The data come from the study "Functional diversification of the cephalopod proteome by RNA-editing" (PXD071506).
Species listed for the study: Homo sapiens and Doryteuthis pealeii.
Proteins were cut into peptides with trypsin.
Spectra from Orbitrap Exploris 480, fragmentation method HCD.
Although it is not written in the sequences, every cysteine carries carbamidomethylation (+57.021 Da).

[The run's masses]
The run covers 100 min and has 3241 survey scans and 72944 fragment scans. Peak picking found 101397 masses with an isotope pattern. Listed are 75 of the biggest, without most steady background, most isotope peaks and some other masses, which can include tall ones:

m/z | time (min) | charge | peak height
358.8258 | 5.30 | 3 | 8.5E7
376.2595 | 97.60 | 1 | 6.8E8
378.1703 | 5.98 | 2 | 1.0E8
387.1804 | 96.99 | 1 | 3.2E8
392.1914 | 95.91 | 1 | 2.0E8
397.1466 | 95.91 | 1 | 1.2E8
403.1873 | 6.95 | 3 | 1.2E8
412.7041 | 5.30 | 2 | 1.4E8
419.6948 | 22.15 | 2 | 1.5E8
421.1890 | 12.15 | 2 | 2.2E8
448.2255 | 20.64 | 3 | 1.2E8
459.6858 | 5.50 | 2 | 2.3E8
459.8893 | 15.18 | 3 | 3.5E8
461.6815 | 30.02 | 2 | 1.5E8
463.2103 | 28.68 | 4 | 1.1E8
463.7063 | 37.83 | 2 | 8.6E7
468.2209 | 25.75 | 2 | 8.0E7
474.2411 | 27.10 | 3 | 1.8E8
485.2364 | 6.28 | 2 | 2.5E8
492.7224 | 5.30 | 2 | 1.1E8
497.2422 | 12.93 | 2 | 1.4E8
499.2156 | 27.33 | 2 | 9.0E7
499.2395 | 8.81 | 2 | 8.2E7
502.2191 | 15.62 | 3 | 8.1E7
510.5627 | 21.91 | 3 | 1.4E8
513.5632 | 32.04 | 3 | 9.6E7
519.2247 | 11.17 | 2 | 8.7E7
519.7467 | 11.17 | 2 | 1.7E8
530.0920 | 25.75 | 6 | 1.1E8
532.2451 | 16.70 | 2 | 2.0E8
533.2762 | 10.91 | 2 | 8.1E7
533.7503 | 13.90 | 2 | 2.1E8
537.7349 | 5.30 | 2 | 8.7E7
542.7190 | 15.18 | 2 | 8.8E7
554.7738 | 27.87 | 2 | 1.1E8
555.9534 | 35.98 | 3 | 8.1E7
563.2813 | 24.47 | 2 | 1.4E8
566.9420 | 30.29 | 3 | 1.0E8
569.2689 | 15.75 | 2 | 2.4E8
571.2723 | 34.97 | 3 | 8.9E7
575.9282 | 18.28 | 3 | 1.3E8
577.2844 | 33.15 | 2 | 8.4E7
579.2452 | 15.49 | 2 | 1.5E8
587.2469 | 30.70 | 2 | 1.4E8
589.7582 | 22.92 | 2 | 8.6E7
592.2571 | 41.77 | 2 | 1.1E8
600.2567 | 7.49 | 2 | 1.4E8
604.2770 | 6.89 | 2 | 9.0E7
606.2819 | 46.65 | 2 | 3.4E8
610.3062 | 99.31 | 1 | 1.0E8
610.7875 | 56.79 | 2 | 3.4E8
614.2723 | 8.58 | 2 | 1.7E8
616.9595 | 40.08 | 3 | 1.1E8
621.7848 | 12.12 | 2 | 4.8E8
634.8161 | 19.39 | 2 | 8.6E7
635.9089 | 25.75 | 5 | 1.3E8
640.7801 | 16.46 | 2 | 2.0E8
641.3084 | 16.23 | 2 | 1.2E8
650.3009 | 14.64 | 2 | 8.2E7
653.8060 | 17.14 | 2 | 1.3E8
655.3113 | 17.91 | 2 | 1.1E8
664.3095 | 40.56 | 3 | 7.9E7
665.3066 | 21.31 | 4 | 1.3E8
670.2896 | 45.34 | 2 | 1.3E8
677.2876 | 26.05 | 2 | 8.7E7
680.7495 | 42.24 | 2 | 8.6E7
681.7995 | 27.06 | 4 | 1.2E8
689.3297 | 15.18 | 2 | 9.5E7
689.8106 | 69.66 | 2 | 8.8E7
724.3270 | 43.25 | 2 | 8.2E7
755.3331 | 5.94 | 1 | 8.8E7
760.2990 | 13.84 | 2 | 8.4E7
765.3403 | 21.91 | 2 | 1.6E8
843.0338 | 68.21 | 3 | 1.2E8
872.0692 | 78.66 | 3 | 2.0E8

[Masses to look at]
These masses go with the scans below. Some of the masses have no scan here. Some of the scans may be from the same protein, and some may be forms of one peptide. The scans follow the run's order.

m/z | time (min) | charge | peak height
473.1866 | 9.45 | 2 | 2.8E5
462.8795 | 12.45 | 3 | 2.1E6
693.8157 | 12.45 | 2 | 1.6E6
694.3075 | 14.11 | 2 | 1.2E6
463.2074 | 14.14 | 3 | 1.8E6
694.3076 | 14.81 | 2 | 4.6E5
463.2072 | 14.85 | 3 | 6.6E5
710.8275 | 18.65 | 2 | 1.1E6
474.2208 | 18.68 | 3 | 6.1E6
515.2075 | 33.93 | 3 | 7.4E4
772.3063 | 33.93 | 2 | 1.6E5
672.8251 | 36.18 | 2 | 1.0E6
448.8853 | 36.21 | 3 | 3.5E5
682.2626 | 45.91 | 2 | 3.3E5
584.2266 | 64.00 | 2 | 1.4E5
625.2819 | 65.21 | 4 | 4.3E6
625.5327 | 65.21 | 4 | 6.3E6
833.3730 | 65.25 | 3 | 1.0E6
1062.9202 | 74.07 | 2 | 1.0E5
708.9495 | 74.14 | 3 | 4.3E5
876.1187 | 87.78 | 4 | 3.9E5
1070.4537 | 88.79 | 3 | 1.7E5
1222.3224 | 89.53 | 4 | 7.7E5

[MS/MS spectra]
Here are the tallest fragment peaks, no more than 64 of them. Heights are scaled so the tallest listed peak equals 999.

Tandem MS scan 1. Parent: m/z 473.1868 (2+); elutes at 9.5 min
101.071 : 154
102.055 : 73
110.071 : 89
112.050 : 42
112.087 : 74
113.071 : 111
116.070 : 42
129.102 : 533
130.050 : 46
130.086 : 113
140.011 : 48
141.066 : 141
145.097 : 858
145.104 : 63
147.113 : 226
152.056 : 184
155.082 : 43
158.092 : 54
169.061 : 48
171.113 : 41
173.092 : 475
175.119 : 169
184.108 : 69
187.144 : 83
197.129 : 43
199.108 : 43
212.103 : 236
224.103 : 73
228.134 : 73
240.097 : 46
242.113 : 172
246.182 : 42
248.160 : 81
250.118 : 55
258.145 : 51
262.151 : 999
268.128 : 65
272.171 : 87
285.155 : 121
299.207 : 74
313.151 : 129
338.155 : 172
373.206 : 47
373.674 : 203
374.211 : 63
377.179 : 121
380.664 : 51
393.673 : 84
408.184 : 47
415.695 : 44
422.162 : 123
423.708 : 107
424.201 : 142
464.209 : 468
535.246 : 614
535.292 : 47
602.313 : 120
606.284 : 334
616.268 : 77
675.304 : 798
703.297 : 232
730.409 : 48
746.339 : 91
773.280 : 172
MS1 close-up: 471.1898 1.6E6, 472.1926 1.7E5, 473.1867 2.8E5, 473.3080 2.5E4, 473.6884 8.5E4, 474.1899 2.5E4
Top hit: TAS[+79.9663]AASDSR
Certainty: confident, 99%
Source protein: Dixin (Dix, A0A8E6UIC7, Doryteuthis pealeii)
What each peak is:
immonium R-NH3: 112.087
a2: 145.097
b2-H2O: 155.082
y1-NH3: 158.092
b2: 173.092
y1: 175.119
b3-H3PO4: 242.113
y2: 262.151
y5 2+: 268.128
b4-H3PO4: 313.151
y7-H3PO4 2+: 338.155
y8-H3PO4 2+: 373.674
y3: 377.179
precursor-H3PO4 2+: 424.201
y4: 464.209
y5: 535.246
y6: 606.284
y7-H3PO4: 675.304
y8-H3PO4: 746.339
y7: 773.280

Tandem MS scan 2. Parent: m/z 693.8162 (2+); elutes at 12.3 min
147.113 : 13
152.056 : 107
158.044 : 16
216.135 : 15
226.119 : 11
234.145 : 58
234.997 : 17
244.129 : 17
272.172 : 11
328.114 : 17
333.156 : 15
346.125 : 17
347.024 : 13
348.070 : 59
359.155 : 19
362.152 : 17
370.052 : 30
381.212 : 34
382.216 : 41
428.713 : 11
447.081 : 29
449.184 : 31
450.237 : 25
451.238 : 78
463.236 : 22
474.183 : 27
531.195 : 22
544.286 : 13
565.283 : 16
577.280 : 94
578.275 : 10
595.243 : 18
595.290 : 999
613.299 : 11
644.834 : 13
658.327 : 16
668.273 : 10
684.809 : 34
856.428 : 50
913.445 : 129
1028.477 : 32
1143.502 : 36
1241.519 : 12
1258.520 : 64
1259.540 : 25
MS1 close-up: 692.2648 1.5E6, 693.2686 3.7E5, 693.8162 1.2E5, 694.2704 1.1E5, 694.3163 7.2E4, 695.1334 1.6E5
Top hit: KDDDGPTNTNGPR
Certainty: confident, 99%
Source protein: Synaptosomal-associated protein (Q8T3S4, Doryteuthis pealeii)
What each peak is:
a2: 216.135
b2-H2O: 226.119
b2: 244.129
y2: 272.172
b3: 359.155
y8 2+: 428.713
b4: 474.183
y5: 544.286
y6: 658.327
precursor-H2O 2+: 684.809
y8: 856.428
y9: 913.445
y10: 1028.477
y11: 1143.502
y12: 1258.520

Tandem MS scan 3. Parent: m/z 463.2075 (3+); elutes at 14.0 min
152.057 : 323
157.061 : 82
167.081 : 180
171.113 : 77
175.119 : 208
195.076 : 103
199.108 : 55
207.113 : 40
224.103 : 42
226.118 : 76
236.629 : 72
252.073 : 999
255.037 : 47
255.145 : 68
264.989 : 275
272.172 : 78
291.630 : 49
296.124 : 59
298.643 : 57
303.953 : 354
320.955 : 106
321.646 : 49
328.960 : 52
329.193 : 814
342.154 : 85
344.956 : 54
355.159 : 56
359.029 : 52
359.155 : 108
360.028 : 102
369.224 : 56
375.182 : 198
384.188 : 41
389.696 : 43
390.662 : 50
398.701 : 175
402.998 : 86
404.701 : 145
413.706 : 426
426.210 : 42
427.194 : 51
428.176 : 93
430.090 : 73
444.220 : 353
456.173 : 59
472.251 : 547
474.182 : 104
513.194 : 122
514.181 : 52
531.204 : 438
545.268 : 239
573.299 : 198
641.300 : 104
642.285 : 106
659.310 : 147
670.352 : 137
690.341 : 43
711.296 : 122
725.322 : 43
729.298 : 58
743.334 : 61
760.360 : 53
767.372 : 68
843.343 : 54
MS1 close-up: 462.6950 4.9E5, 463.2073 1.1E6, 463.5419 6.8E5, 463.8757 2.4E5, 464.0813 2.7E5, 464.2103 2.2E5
Against scan 2, this peptide measures about 0.98 Da heavier. Shared peaks include scan 2's b3, b4 and y2. Shifted by that mass: scan 2's y5 to 545.268, y6 to 659.310.
Top hit: KDDDGPTNTN[+0.9840]GPR
Certainty: confident, 99%
Source protein: Synaptosomal-associated protein (Q8T3S4, Doryteuthis pealeii)
What each peak is:
y1: 175.119
b2-H2O: 226.118
y2-NH3: 255.145
y2: 272.172
y6-NH3 2+: 321.646
y3: 329.193
b3: 359.155
y4-H2O: 426.210
y4-NH3: 427.194
y4: 444.220
b4-H2O: 456.173
b4: 474.182
b5-H2O: 513.194
b5-NH3: 514.181
b5: 531.204
y5: 545.268
y6-H2O: 641.300
y6-NH3: 642.285
y6: 659.310
b7-H2O: 711.296
b7: 729.298
y7-NH3: 743.334
y7: 760.360
b8: 843.343

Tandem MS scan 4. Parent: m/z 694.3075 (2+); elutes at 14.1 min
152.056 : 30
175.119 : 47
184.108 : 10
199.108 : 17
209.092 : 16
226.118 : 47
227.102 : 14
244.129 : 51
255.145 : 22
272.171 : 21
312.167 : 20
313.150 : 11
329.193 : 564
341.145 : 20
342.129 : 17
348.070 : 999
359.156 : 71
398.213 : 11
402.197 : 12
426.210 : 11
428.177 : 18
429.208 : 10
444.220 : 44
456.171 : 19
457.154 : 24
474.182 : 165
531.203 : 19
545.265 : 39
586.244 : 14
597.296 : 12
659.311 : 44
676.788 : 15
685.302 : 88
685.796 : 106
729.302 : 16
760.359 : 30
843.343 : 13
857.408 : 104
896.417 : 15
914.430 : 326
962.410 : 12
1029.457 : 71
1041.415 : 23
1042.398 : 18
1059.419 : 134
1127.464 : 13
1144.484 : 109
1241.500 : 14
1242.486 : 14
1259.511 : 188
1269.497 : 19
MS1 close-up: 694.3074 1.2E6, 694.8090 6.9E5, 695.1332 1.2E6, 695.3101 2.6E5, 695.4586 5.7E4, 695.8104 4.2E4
Same neutral mass as scan 3, at another charge and at about the same time. Shared peaks include scan 3's b8, y1, y2, y3, y4, y5, y6 and y7.
Top hit: KDDDGPTNTN[+0.9840]GPR
Certainty: confident, 99%
Source protein: Synaptosomal-associated protein (Q8T3S4, Doryteuthis pealeii)
What each peak is:
y1: 175.119
internal-PT: 199.108
b2-H2O: 226.118
b2-NH3: 227.102
b2: 244.129
y2-NH3: 255.145
y2: 272.171
y3-NH3: 312.167
internal-PTN: 313.150
y3: 329.193
b3-H2O: 341.145
b3-NH3: 342.129
b3: 359.156
y4-H2O: 426.210
y8 2+: 429.208
y4: 444.220
b4-H2O: 456.171
b4-NH3: 457.154
b4: 474.182
b5: 531.203
y5: 545.265
internal-PTNTN[+0.9840]G: 586.244
y6: 659.311
precursor-H2O 2+: 685.302
precursor-NH3 2+: 685.796
b7: 729.302
y7: 760.359
b8: 843.343
y8: 857.408
y9-H2O: 896.417
y9: 914.430
y10: 1029.457
b10-H2O: 1041.415
b10-NH3: 1042.398
b10: 1059.419
y11-NH3: 1127.464
y11: 1144.484
y12-H2O: 1241.500
y12-NH3: 1242.486
y12: 1259.511

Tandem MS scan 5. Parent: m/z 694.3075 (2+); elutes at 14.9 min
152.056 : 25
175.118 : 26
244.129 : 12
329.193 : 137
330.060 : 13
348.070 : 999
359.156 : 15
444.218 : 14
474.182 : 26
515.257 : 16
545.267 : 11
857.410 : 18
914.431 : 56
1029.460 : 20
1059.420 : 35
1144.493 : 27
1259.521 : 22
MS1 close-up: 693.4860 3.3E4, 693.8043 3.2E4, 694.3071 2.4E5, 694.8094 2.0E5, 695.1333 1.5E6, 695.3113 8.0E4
The same precursor as scan 4. Shared peaks include that scan's y3, y4, y5, y8, y9, y10, y11 and y12.
Top hit: KDDDGPTNTN[+0.9840]GPR
Certainty: confident, 99%
Source protein: Synaptosomal-associated protein (Q8T3S4, Doryteuthis pealeii)
What each peak is:
y1: 175.118
b2: 244.129
y3: 329.193
b3: 359.156
y4: 444.218
b4: 474.182
y5: 545.267
y8: 857.410
y9: 914.431
y10: 1029.460
b10: 1059.420
y11: 1144.493
y12: 1259.521

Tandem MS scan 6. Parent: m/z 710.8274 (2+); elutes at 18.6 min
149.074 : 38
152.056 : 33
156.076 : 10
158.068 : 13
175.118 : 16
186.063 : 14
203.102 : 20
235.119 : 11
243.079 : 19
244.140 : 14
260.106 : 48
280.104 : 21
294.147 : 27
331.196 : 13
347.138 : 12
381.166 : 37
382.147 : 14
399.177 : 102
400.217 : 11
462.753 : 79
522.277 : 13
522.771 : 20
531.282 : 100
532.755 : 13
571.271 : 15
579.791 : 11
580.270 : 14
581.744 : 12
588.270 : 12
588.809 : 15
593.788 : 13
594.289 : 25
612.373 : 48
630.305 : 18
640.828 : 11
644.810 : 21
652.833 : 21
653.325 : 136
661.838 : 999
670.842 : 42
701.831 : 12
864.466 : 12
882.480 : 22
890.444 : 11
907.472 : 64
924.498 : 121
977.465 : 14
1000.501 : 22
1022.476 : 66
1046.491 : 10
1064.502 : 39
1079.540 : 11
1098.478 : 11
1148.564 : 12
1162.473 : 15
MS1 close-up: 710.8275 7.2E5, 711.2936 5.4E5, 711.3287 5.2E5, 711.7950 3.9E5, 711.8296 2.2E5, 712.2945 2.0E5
Top hit: FNHPVQARES[+79.9663]R
Certainty: probable, 90%
Source protein: Kinesin-like protein unc-104 (B6RJZ4, Doryteuthis pealeii)
What each peak is:
y1: 175.118
internal-HP: 235.119
y2-H3PO4: 244.140
b3-H2O: 381.166
b3-NH3: 382.147
b3: 399.177
y8-H3PO4 2+: 462.753
y9-H3PO4 2+: 531.282
y9-H2O 2+: 571.271
y9 2+: 580.270
precursor-H3PO4 2+: 661.838
y8-H3PO4: 924.498
y8: 1022.476
b9: 1079.540
b10-H3PO4: 1148.564

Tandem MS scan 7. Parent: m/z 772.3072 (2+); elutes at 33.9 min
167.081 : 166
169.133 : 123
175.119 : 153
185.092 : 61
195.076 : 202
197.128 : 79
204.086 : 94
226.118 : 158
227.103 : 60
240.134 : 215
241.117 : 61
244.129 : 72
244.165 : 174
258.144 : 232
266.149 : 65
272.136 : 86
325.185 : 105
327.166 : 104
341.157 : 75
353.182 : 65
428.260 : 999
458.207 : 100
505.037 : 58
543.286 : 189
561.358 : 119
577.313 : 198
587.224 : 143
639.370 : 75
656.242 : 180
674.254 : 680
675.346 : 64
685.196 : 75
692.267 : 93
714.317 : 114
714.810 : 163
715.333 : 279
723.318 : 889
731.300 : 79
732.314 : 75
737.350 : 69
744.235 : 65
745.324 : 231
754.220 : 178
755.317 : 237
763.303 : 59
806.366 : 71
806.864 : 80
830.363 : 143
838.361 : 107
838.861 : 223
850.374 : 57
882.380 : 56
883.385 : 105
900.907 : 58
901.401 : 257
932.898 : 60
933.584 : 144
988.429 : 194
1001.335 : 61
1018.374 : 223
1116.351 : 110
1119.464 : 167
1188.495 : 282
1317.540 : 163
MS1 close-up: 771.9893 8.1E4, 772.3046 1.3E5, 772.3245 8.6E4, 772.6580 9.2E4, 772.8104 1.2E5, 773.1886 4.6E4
Top hit: KES[+79.9663]MSADGDDPVGR
Certainty: confident, 98%
Source protein: Kinesin-like protein unc-104 (B6RJZ4, Doryteuthis pealeii)
What each peak is:
internal-PV-CO: 169.133
y1: 175.119
internal-PV: 197.128
b2-H2O: 240.134
b2-NH3: 241.117
b2: 258.144
b3-H3PO4: 327.166
y4: 428.260
b4-H3PO4: 458.207
y5: 543.286
y7: 715.333
precursor-H3PO4 2+: 723.318
b7-H3PO4: 731.300
precursor-H2O 2+: 763.303
y8: 830.363
y9-H2O: 883.385
y9: 901.401
y10: 988.429
b9: 1001.335
b10-H3PO4: 1018.374
b10: 1116.351
y11: 1119.464
y12-H3PO4: 1188.495
y13-H3PO4: 1317.540

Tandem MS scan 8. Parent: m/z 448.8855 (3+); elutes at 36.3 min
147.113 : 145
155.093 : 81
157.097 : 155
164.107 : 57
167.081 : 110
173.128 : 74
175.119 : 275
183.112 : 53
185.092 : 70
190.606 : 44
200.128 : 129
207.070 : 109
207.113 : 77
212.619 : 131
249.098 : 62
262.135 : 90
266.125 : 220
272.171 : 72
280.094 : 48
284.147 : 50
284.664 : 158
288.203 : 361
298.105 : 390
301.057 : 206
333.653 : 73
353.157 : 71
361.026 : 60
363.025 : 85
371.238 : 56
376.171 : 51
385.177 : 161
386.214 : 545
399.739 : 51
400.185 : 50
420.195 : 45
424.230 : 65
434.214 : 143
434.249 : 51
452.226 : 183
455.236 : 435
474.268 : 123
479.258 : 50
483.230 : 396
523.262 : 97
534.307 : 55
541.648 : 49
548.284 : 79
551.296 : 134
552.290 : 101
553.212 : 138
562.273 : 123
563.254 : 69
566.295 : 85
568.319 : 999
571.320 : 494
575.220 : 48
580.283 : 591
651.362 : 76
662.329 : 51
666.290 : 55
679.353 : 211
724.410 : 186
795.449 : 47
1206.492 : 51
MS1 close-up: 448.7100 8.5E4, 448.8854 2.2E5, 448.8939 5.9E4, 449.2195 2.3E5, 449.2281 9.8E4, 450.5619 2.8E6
Top hit: HQSVAGVIS[+79.9663]PNR
Certainty: confident, 99%
Source protein: Dixin (Dix, A0A8E6UIC7, Doryteuthis pealeii)
What each peak is:
internal-GV: 157.097
y1: 175.119
b2-NH3: 249.098
b5 2+: 262.135
b2: 266.125
y5-H3PO4 2+: 284.664
y5 2+: 333.653
b3: 353.157
y3: 386.214
a4: 424.230
b4-H2O: 434.214
b4: 452.226
y4-H3PO4: 455.236
b5: 523.262
a6: 552.290
y4: 553.212
b6-H2O: 562.273
b6-NH3: 563.254
y5-H3PO4: 568.319
b6: 580.283
a7: 651.362
b7-NH3: 662.329
y5: 666.290
b7: 679.353
y7-H3PO4: 724.410
y8-H3PO4: 795.449

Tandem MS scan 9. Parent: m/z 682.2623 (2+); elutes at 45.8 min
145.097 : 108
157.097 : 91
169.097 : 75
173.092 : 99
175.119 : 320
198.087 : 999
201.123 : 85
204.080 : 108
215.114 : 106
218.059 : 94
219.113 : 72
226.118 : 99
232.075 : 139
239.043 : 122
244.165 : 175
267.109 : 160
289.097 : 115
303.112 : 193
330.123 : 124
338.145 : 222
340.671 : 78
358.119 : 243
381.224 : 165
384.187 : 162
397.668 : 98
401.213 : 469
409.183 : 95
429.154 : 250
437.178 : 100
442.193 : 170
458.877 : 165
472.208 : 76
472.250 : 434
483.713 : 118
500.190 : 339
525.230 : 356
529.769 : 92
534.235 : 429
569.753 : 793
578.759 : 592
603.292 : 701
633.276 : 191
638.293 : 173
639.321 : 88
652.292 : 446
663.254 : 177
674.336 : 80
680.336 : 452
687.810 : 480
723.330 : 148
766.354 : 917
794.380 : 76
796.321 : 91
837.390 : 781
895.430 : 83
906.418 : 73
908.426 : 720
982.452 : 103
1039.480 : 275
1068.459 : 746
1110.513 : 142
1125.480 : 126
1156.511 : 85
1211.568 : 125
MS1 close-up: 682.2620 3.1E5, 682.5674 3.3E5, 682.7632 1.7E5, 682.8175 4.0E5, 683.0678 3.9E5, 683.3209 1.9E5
Top hit: S[+79.9663]AGCAAYMAPER
Certainty: confident, 99%
Source protein: Dual specificity mitogen-activated protein kinase kinase 7 (MAP2K7, O14733, Homo sapiens)
What each peak is:
internal-AP: 169.097
y1: 175.119
b3-H3PO4: 198.087
internal-CA-CO: 204.080
internal-GC: 218.059
internal-CA: 232.075
b2: 239.043
internal-AGC: 289.097
internal-CAA: 303.112
b4-H3PO4: 358.119
y3-NH3: 384.187
y3: 401.213
b5-H3PO4: 429.154
y4: 472.250
b6-H3PO4: 500.190
y5: 603.292
precursor-H3PO4 2+: 633.276
b7-H3PO4: 663.254
y6: 766.354
y7: 837.390
y8: 908.426
y9: 1068.459
y10: 1125.480

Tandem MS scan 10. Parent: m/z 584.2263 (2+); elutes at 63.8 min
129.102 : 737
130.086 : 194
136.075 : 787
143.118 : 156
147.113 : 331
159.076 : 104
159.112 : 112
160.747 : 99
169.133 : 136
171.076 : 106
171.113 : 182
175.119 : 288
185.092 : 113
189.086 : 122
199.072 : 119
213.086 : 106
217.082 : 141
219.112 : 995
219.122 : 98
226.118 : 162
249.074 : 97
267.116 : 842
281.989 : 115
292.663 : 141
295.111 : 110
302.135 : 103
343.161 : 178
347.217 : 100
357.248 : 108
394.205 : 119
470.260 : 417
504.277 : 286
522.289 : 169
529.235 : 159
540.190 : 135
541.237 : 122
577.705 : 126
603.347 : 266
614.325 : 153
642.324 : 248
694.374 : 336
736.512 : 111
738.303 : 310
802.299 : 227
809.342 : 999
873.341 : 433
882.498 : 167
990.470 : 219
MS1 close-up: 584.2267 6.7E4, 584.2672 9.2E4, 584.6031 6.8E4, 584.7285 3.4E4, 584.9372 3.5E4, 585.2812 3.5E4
Top hit: no confident match

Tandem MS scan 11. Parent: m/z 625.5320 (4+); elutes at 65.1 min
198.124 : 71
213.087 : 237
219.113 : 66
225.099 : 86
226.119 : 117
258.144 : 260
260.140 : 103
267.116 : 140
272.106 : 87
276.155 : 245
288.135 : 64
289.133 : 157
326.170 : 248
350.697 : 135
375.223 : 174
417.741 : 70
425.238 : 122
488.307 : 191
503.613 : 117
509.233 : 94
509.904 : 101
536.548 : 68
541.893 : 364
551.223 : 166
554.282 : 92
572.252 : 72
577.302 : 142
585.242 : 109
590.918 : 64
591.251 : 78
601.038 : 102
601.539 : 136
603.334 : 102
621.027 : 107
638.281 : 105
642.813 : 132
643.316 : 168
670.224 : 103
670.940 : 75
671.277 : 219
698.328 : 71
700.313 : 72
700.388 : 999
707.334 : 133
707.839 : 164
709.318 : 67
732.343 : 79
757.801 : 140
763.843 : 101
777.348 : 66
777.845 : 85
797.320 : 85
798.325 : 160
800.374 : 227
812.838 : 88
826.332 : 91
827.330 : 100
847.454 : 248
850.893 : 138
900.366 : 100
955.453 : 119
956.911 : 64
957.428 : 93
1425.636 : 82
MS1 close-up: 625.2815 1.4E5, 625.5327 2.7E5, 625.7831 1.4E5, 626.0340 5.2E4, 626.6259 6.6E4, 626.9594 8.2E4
Top hit: KCS[+79.9663]VDKTWEGQDHFPDIVEK with an M+1 precursor
Certainty: confident, 99%
Source protein: Kinesin-like protein unc-104 (B6RJZ4, Doryteuthis pealeii)
What each peak is:
internal-PD: 213.087
y2-H2O: 258.144
internal-TW-CO: 260.140
b2-NH3: 272.106
y2: 276.155
internal-TW: 288.135
b2: 289.133
internal-PDI: 326.170
y6 2+: 350.697
y3: 375.223
internal-PDIV: 425.238
y4: 488.307
b13 3+: 551.223
internal-PDIVE: 554.282
b5-H3PO4: 572.252
y5: 603.334
precursor-NH3 4+: 621.027
y11 2+: 642.813
y11 2+ M+1: 643.316
b5: 670.224
b16 3+: 670.940
b16 3+ M+1: 671.277
y12-H2O 2+: 698.328
y6: 700.388
y12 2+: 707.334
y12 2+ M+1: 707.839
b12 2+: 757.801
b13-H3PO4 2+: 777.348
b13-H3PO4 2+ M+1: 777.845
b6: 798.325
y13 2+: 800.374
b13 2+: 826.332
y7: 847.454
y14 2+: 850.893
b16-H3PO4 2+: 956.911

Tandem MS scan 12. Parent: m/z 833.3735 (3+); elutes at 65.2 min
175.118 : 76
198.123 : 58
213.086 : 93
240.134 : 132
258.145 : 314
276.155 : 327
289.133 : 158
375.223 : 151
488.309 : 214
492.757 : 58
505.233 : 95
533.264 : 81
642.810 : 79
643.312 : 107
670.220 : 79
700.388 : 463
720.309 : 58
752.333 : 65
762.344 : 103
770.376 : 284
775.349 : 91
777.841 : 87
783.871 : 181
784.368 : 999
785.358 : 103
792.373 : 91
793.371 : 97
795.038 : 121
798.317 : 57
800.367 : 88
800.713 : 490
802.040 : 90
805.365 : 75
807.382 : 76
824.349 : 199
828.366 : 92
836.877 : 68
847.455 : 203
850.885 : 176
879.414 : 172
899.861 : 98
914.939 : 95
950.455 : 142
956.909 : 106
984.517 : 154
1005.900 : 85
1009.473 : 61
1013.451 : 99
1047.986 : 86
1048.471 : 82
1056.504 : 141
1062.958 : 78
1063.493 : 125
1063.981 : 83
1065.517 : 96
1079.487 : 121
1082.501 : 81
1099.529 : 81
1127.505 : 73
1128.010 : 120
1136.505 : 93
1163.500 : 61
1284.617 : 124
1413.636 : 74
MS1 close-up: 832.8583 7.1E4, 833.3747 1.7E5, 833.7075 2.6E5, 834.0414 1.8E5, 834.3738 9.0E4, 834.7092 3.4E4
Top hit: KCS[+79.9663]VDKTWEGQDHFPDIVEK
Certainty: confident, 99%
Source protein: Kinesin-like protein unc-104 (B6RJZ4, Doryteuthis pealeii)
What each peak is:
internal-PD: 213.086
y2-H2O: 258.145
y2: 276.155
b2: 289.133
y3: 375.223
y4: 488.309
y8 2+: 492.757
y11 2+: 642.810
y11 2+ M+1: 643.312
b5: 670.220
y6: 700.388
b6: 798.317
y13 2+: 800.367
precursor-H3PO4 3+: 800.713
y7: 847.455
y14 2+: 850.885
b14 2+: 899.861
y15 2+: 914.939
b16-H3PO4 2+: 956.909
y8: 984.517
b16 2+: 1005.900
b17-H3PO4 2+: 1013.451
y18-H3PO4 2+: 1056.504
y9-NH3: 1082.501
y9: 1099.529
b19-H3PO4 2+: 1127.505
b19-H3PO4 2+ M+1: 1128.010
y19-H3PO4 2+: 1136.505
y11: 1284.617
y12: 1413.636

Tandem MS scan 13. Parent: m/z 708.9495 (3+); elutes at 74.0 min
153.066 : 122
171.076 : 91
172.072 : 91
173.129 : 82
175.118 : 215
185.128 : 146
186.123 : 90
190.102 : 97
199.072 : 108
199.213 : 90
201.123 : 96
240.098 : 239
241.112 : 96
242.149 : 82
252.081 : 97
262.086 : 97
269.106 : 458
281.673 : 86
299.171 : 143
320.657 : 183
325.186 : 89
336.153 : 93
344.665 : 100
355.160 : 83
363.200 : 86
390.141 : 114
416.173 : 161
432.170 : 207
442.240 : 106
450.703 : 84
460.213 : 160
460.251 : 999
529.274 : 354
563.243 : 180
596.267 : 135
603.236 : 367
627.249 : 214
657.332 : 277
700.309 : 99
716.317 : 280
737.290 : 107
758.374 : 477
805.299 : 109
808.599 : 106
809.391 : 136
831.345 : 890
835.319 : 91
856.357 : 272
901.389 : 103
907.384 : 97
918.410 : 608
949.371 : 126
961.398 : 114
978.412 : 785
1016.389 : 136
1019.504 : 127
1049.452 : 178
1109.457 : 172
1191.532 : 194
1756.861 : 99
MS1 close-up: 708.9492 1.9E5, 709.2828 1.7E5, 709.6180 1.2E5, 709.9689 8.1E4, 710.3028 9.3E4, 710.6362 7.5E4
Top hit: MHYGNIDFMCTQS[+79.9663]PSTR
Certainty: confident, 99%
Source protein: Dixin (Dix, A0A8E6UIC7, Doryteuthis pealeii)
What each peak is:
internal-GN: 172.072
y1: 175.118
a2: 241.112
internal-CT: 262.086
b2: 269.106
y3: 363.200
internal-CTQ: 390.141
b7 2+: 416.173
b3: 432.170
y4-H2O: 442.240
y4: 460.251
y5-H3PO4: 529.274
b5: 603.236
y5: 627.249
y6-H3PO4: 657.332
b6: 716.317
y6-H2O: 737.290
y7-H3PO4: 758.374
b7: 831.345
y7: 856.357
y8-H3PO4: 918.410
b8-NH3: 961.398
b8: 978.412
y8: 1016.389
y9-H3PO4: 1049.452
b9: 1109.457

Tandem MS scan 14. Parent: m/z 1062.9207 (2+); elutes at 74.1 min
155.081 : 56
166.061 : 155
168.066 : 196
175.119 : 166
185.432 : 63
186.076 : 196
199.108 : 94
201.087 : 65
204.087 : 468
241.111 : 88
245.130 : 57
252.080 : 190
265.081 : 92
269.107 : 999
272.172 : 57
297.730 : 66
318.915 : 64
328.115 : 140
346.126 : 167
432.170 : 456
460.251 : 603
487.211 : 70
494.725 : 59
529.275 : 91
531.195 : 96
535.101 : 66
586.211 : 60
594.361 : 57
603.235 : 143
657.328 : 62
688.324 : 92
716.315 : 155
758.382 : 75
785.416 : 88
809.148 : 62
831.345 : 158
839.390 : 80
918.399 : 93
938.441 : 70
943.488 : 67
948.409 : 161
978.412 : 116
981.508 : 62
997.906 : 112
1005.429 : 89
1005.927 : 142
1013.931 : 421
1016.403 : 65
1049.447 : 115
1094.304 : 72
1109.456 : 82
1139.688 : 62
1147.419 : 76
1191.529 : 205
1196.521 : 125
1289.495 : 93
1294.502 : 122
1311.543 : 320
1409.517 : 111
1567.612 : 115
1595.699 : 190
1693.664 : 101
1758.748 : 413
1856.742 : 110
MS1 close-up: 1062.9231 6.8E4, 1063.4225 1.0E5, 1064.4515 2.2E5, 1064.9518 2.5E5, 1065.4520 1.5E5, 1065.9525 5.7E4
Same neutral mass as scan 13, in a different charge state and at about the same time. The peaks in common include scan 13's b3, b5, b6, b7, b8, b9, y1 and y4.
Top hit: MHYGNIDFMCTQS[+79.9663]PSTR
Certainty: confident, 98%
Source protein: Dixin (Dix, A0A8E6UIC7, Doryteuthis pealeii)
What each peak is:
y1: 175.119
a2: 241.111
b2: 269.107
b3: 432.170
y4: 460.251
y5-H3PO4: 529.275
b5-NH3: 586.211
b5: 603.235
y6-H3PO4: 657.328
a6: 688.324
b6: 716.315
y7-H3PO4: 758.382
b7: 831.345
y8-H3PO4: 918.399
y16-H3PO4 2+: 948.409
b8: 978.412
precursor-H3PO4 2+: 1013.931
y9-H3PO4: 1049.447
b9: 1109.456
y9: 1147.419
y10-H3PO4: 1196.521
y10: 1294.502
y11-H3PO4: 1311.543
y11: 1409.517
b13-H3PO4: 1567.612
y14-H3PO4: 1595.699
y14: 1693.664
y15-H3PO4: 1758.748
y15: 1856.742

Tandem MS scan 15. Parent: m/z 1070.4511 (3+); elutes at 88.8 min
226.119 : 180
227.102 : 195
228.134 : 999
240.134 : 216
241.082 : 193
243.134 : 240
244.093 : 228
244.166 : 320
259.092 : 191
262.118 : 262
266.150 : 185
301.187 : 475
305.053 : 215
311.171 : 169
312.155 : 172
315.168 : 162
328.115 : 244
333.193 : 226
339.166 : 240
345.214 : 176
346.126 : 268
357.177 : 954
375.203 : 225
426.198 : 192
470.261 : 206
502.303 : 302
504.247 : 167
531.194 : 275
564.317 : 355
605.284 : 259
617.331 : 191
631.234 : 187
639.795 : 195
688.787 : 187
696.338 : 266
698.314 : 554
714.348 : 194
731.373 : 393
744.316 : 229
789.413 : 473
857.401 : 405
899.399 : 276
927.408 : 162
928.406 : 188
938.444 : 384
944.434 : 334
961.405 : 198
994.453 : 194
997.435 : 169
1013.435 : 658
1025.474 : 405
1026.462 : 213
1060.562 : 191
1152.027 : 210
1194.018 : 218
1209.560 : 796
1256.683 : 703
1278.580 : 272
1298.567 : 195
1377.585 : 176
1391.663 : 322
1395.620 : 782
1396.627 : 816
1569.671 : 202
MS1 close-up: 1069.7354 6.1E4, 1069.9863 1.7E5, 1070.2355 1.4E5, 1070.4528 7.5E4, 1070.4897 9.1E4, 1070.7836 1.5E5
Top hit: MSGSMHILSPS[+79.9663]TSQDSSPGSESPTFMEWK with an M+1 precursor
Certainty: unlikely, 35%
Could also be: MSGSMHILSPSTS[+79.9663]QDSSPGSESPTFMEWK with an M+1 precursor - unlikely, 20%; MSGSMHILSPSTSQDSS[+79.9663]PGSESPTFMEWK with an M+1 precursor - unlikely, 15%; MSGSMHILSPST[+79.9663]SQDSSPGSESPTFMEWK with an M+1 precursor - unlikely, 10%; none of these - unlikely, 20%
The fragments leave the site open.
Source protein: Dixin (Dix, A0A8E6UIC7, Doryteuthis pealeii), if the peptide is right
What each peak is (first sequence):
y2: 333.193
b6: 631.234
y12 2+: 698.314
b7: 744.316
b8: 857.401
y7: 938.444
b9: 944.434
y8: 1025.474
y11: 1298.567
y12: 1395.620
y12 M+1: 1396.627
y14: 1569.671

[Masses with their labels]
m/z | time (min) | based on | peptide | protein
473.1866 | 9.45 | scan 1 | TAS[+79.9663]AASDSR | Dix
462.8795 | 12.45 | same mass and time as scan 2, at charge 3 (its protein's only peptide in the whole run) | KDDDGPTNTNGPR | Synaptosomal-associated protein (Q8T3S4) (rests on one peptide)
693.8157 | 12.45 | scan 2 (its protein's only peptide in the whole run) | KDDDGPTNTNGPR | Synaptosomal-associated protein (Q8T3S4) (rests on one peptide)
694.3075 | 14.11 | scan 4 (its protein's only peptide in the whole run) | KDDDGPTNTN[+0.9840]GPR | Synaptosomal-associated protein (Q8T3S4) (rests on one peptide)
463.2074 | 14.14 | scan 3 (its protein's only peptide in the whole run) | KDDDGPTNTN[+0.9840]GPR | Synaptosomal-associated protein (Q8T3S4) (rests on one peptide)
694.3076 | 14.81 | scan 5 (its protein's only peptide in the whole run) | KDDDGPTNTN[+0.9840]GPR | Synaptosomal-associated protein (Q8T3S4) (rests on one peptide)
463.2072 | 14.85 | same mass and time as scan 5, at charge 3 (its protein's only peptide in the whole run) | KDDDGPTNTN[+0.9840]GPR | Synaptosomal-associated protein (Q8T3S4) (rests on one peptide)
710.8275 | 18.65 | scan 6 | FNHPVQARES[+79.9663]R | Kinesin-like protein unc-104 (B6RJZ4)
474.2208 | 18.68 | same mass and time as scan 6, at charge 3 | FNHPVQARES[+79.9663]R | Kinesin-like protein unc-104 (B6RJZ4)
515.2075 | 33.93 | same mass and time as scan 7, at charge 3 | KES[+79.9663]MSADGDDPVGR | Kinesin-like protein unc-104 (B6RJZ4)
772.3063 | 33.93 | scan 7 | KES[+79.9663]MSADGDDPVGR | Kinesin-like protein unc-104 (B6RJZ4)
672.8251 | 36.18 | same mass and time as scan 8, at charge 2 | HQSVAGVIS[+79.9663]PNR | Dix
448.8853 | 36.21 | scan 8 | HQSVAGVIS[+79.9663]PNR | Dix
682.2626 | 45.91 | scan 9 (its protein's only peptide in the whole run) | S[+79.9663]AGCAAYMAPER | MAP2K7 (rests on one peptide)
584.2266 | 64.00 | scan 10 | unlabelled | -
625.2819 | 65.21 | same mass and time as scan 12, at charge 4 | KCS[+79.9663]VDKTWEGQDHFPDIVEK | Kinesin-like protein unc-104 (B6RJZ4)
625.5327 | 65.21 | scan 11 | KCS[+79.9663]VDKTWEGQDHFPDIVEK with an M+1 precursor | Kinesin-like protein unc-104 (B6RJZ4)
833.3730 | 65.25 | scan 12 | KCS[+79.9663]VDKTWEGQDHFPDIVEK | Kinesin-like protein unc-104 (B6RJZ4)
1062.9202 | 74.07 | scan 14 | MHYGNIDFMCTQS[+79.9663]PSTR | Dix
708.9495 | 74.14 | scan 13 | MHYGNIDFMCTQS[+79.9663]PSTR | Dix
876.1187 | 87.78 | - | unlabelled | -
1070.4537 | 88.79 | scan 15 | MSGSMHILSPS[+79.9663]TSQDSSPGSESPTFMEWK with an M+1 precursor (only a guess) | Dix, if the peptide is right
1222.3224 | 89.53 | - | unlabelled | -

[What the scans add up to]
- Scans 1, 8, 13 and 14: 3 peptides of Dixin (Dix, A0A8E6UIC7, Doryteuthis pealeii). These scans cover residues 146-157, 513-529 and 533-541 of its 642 residues. Scan 15 may belong here too.
- Scans 6, 7, 11 and 12: 3 peptides of Kinesin-like protein unc-104 (B6RJZ4, Doryteuthis pealeii). These scans cover residues 410-423, 576-586 and 959-978 of its 1753 residues.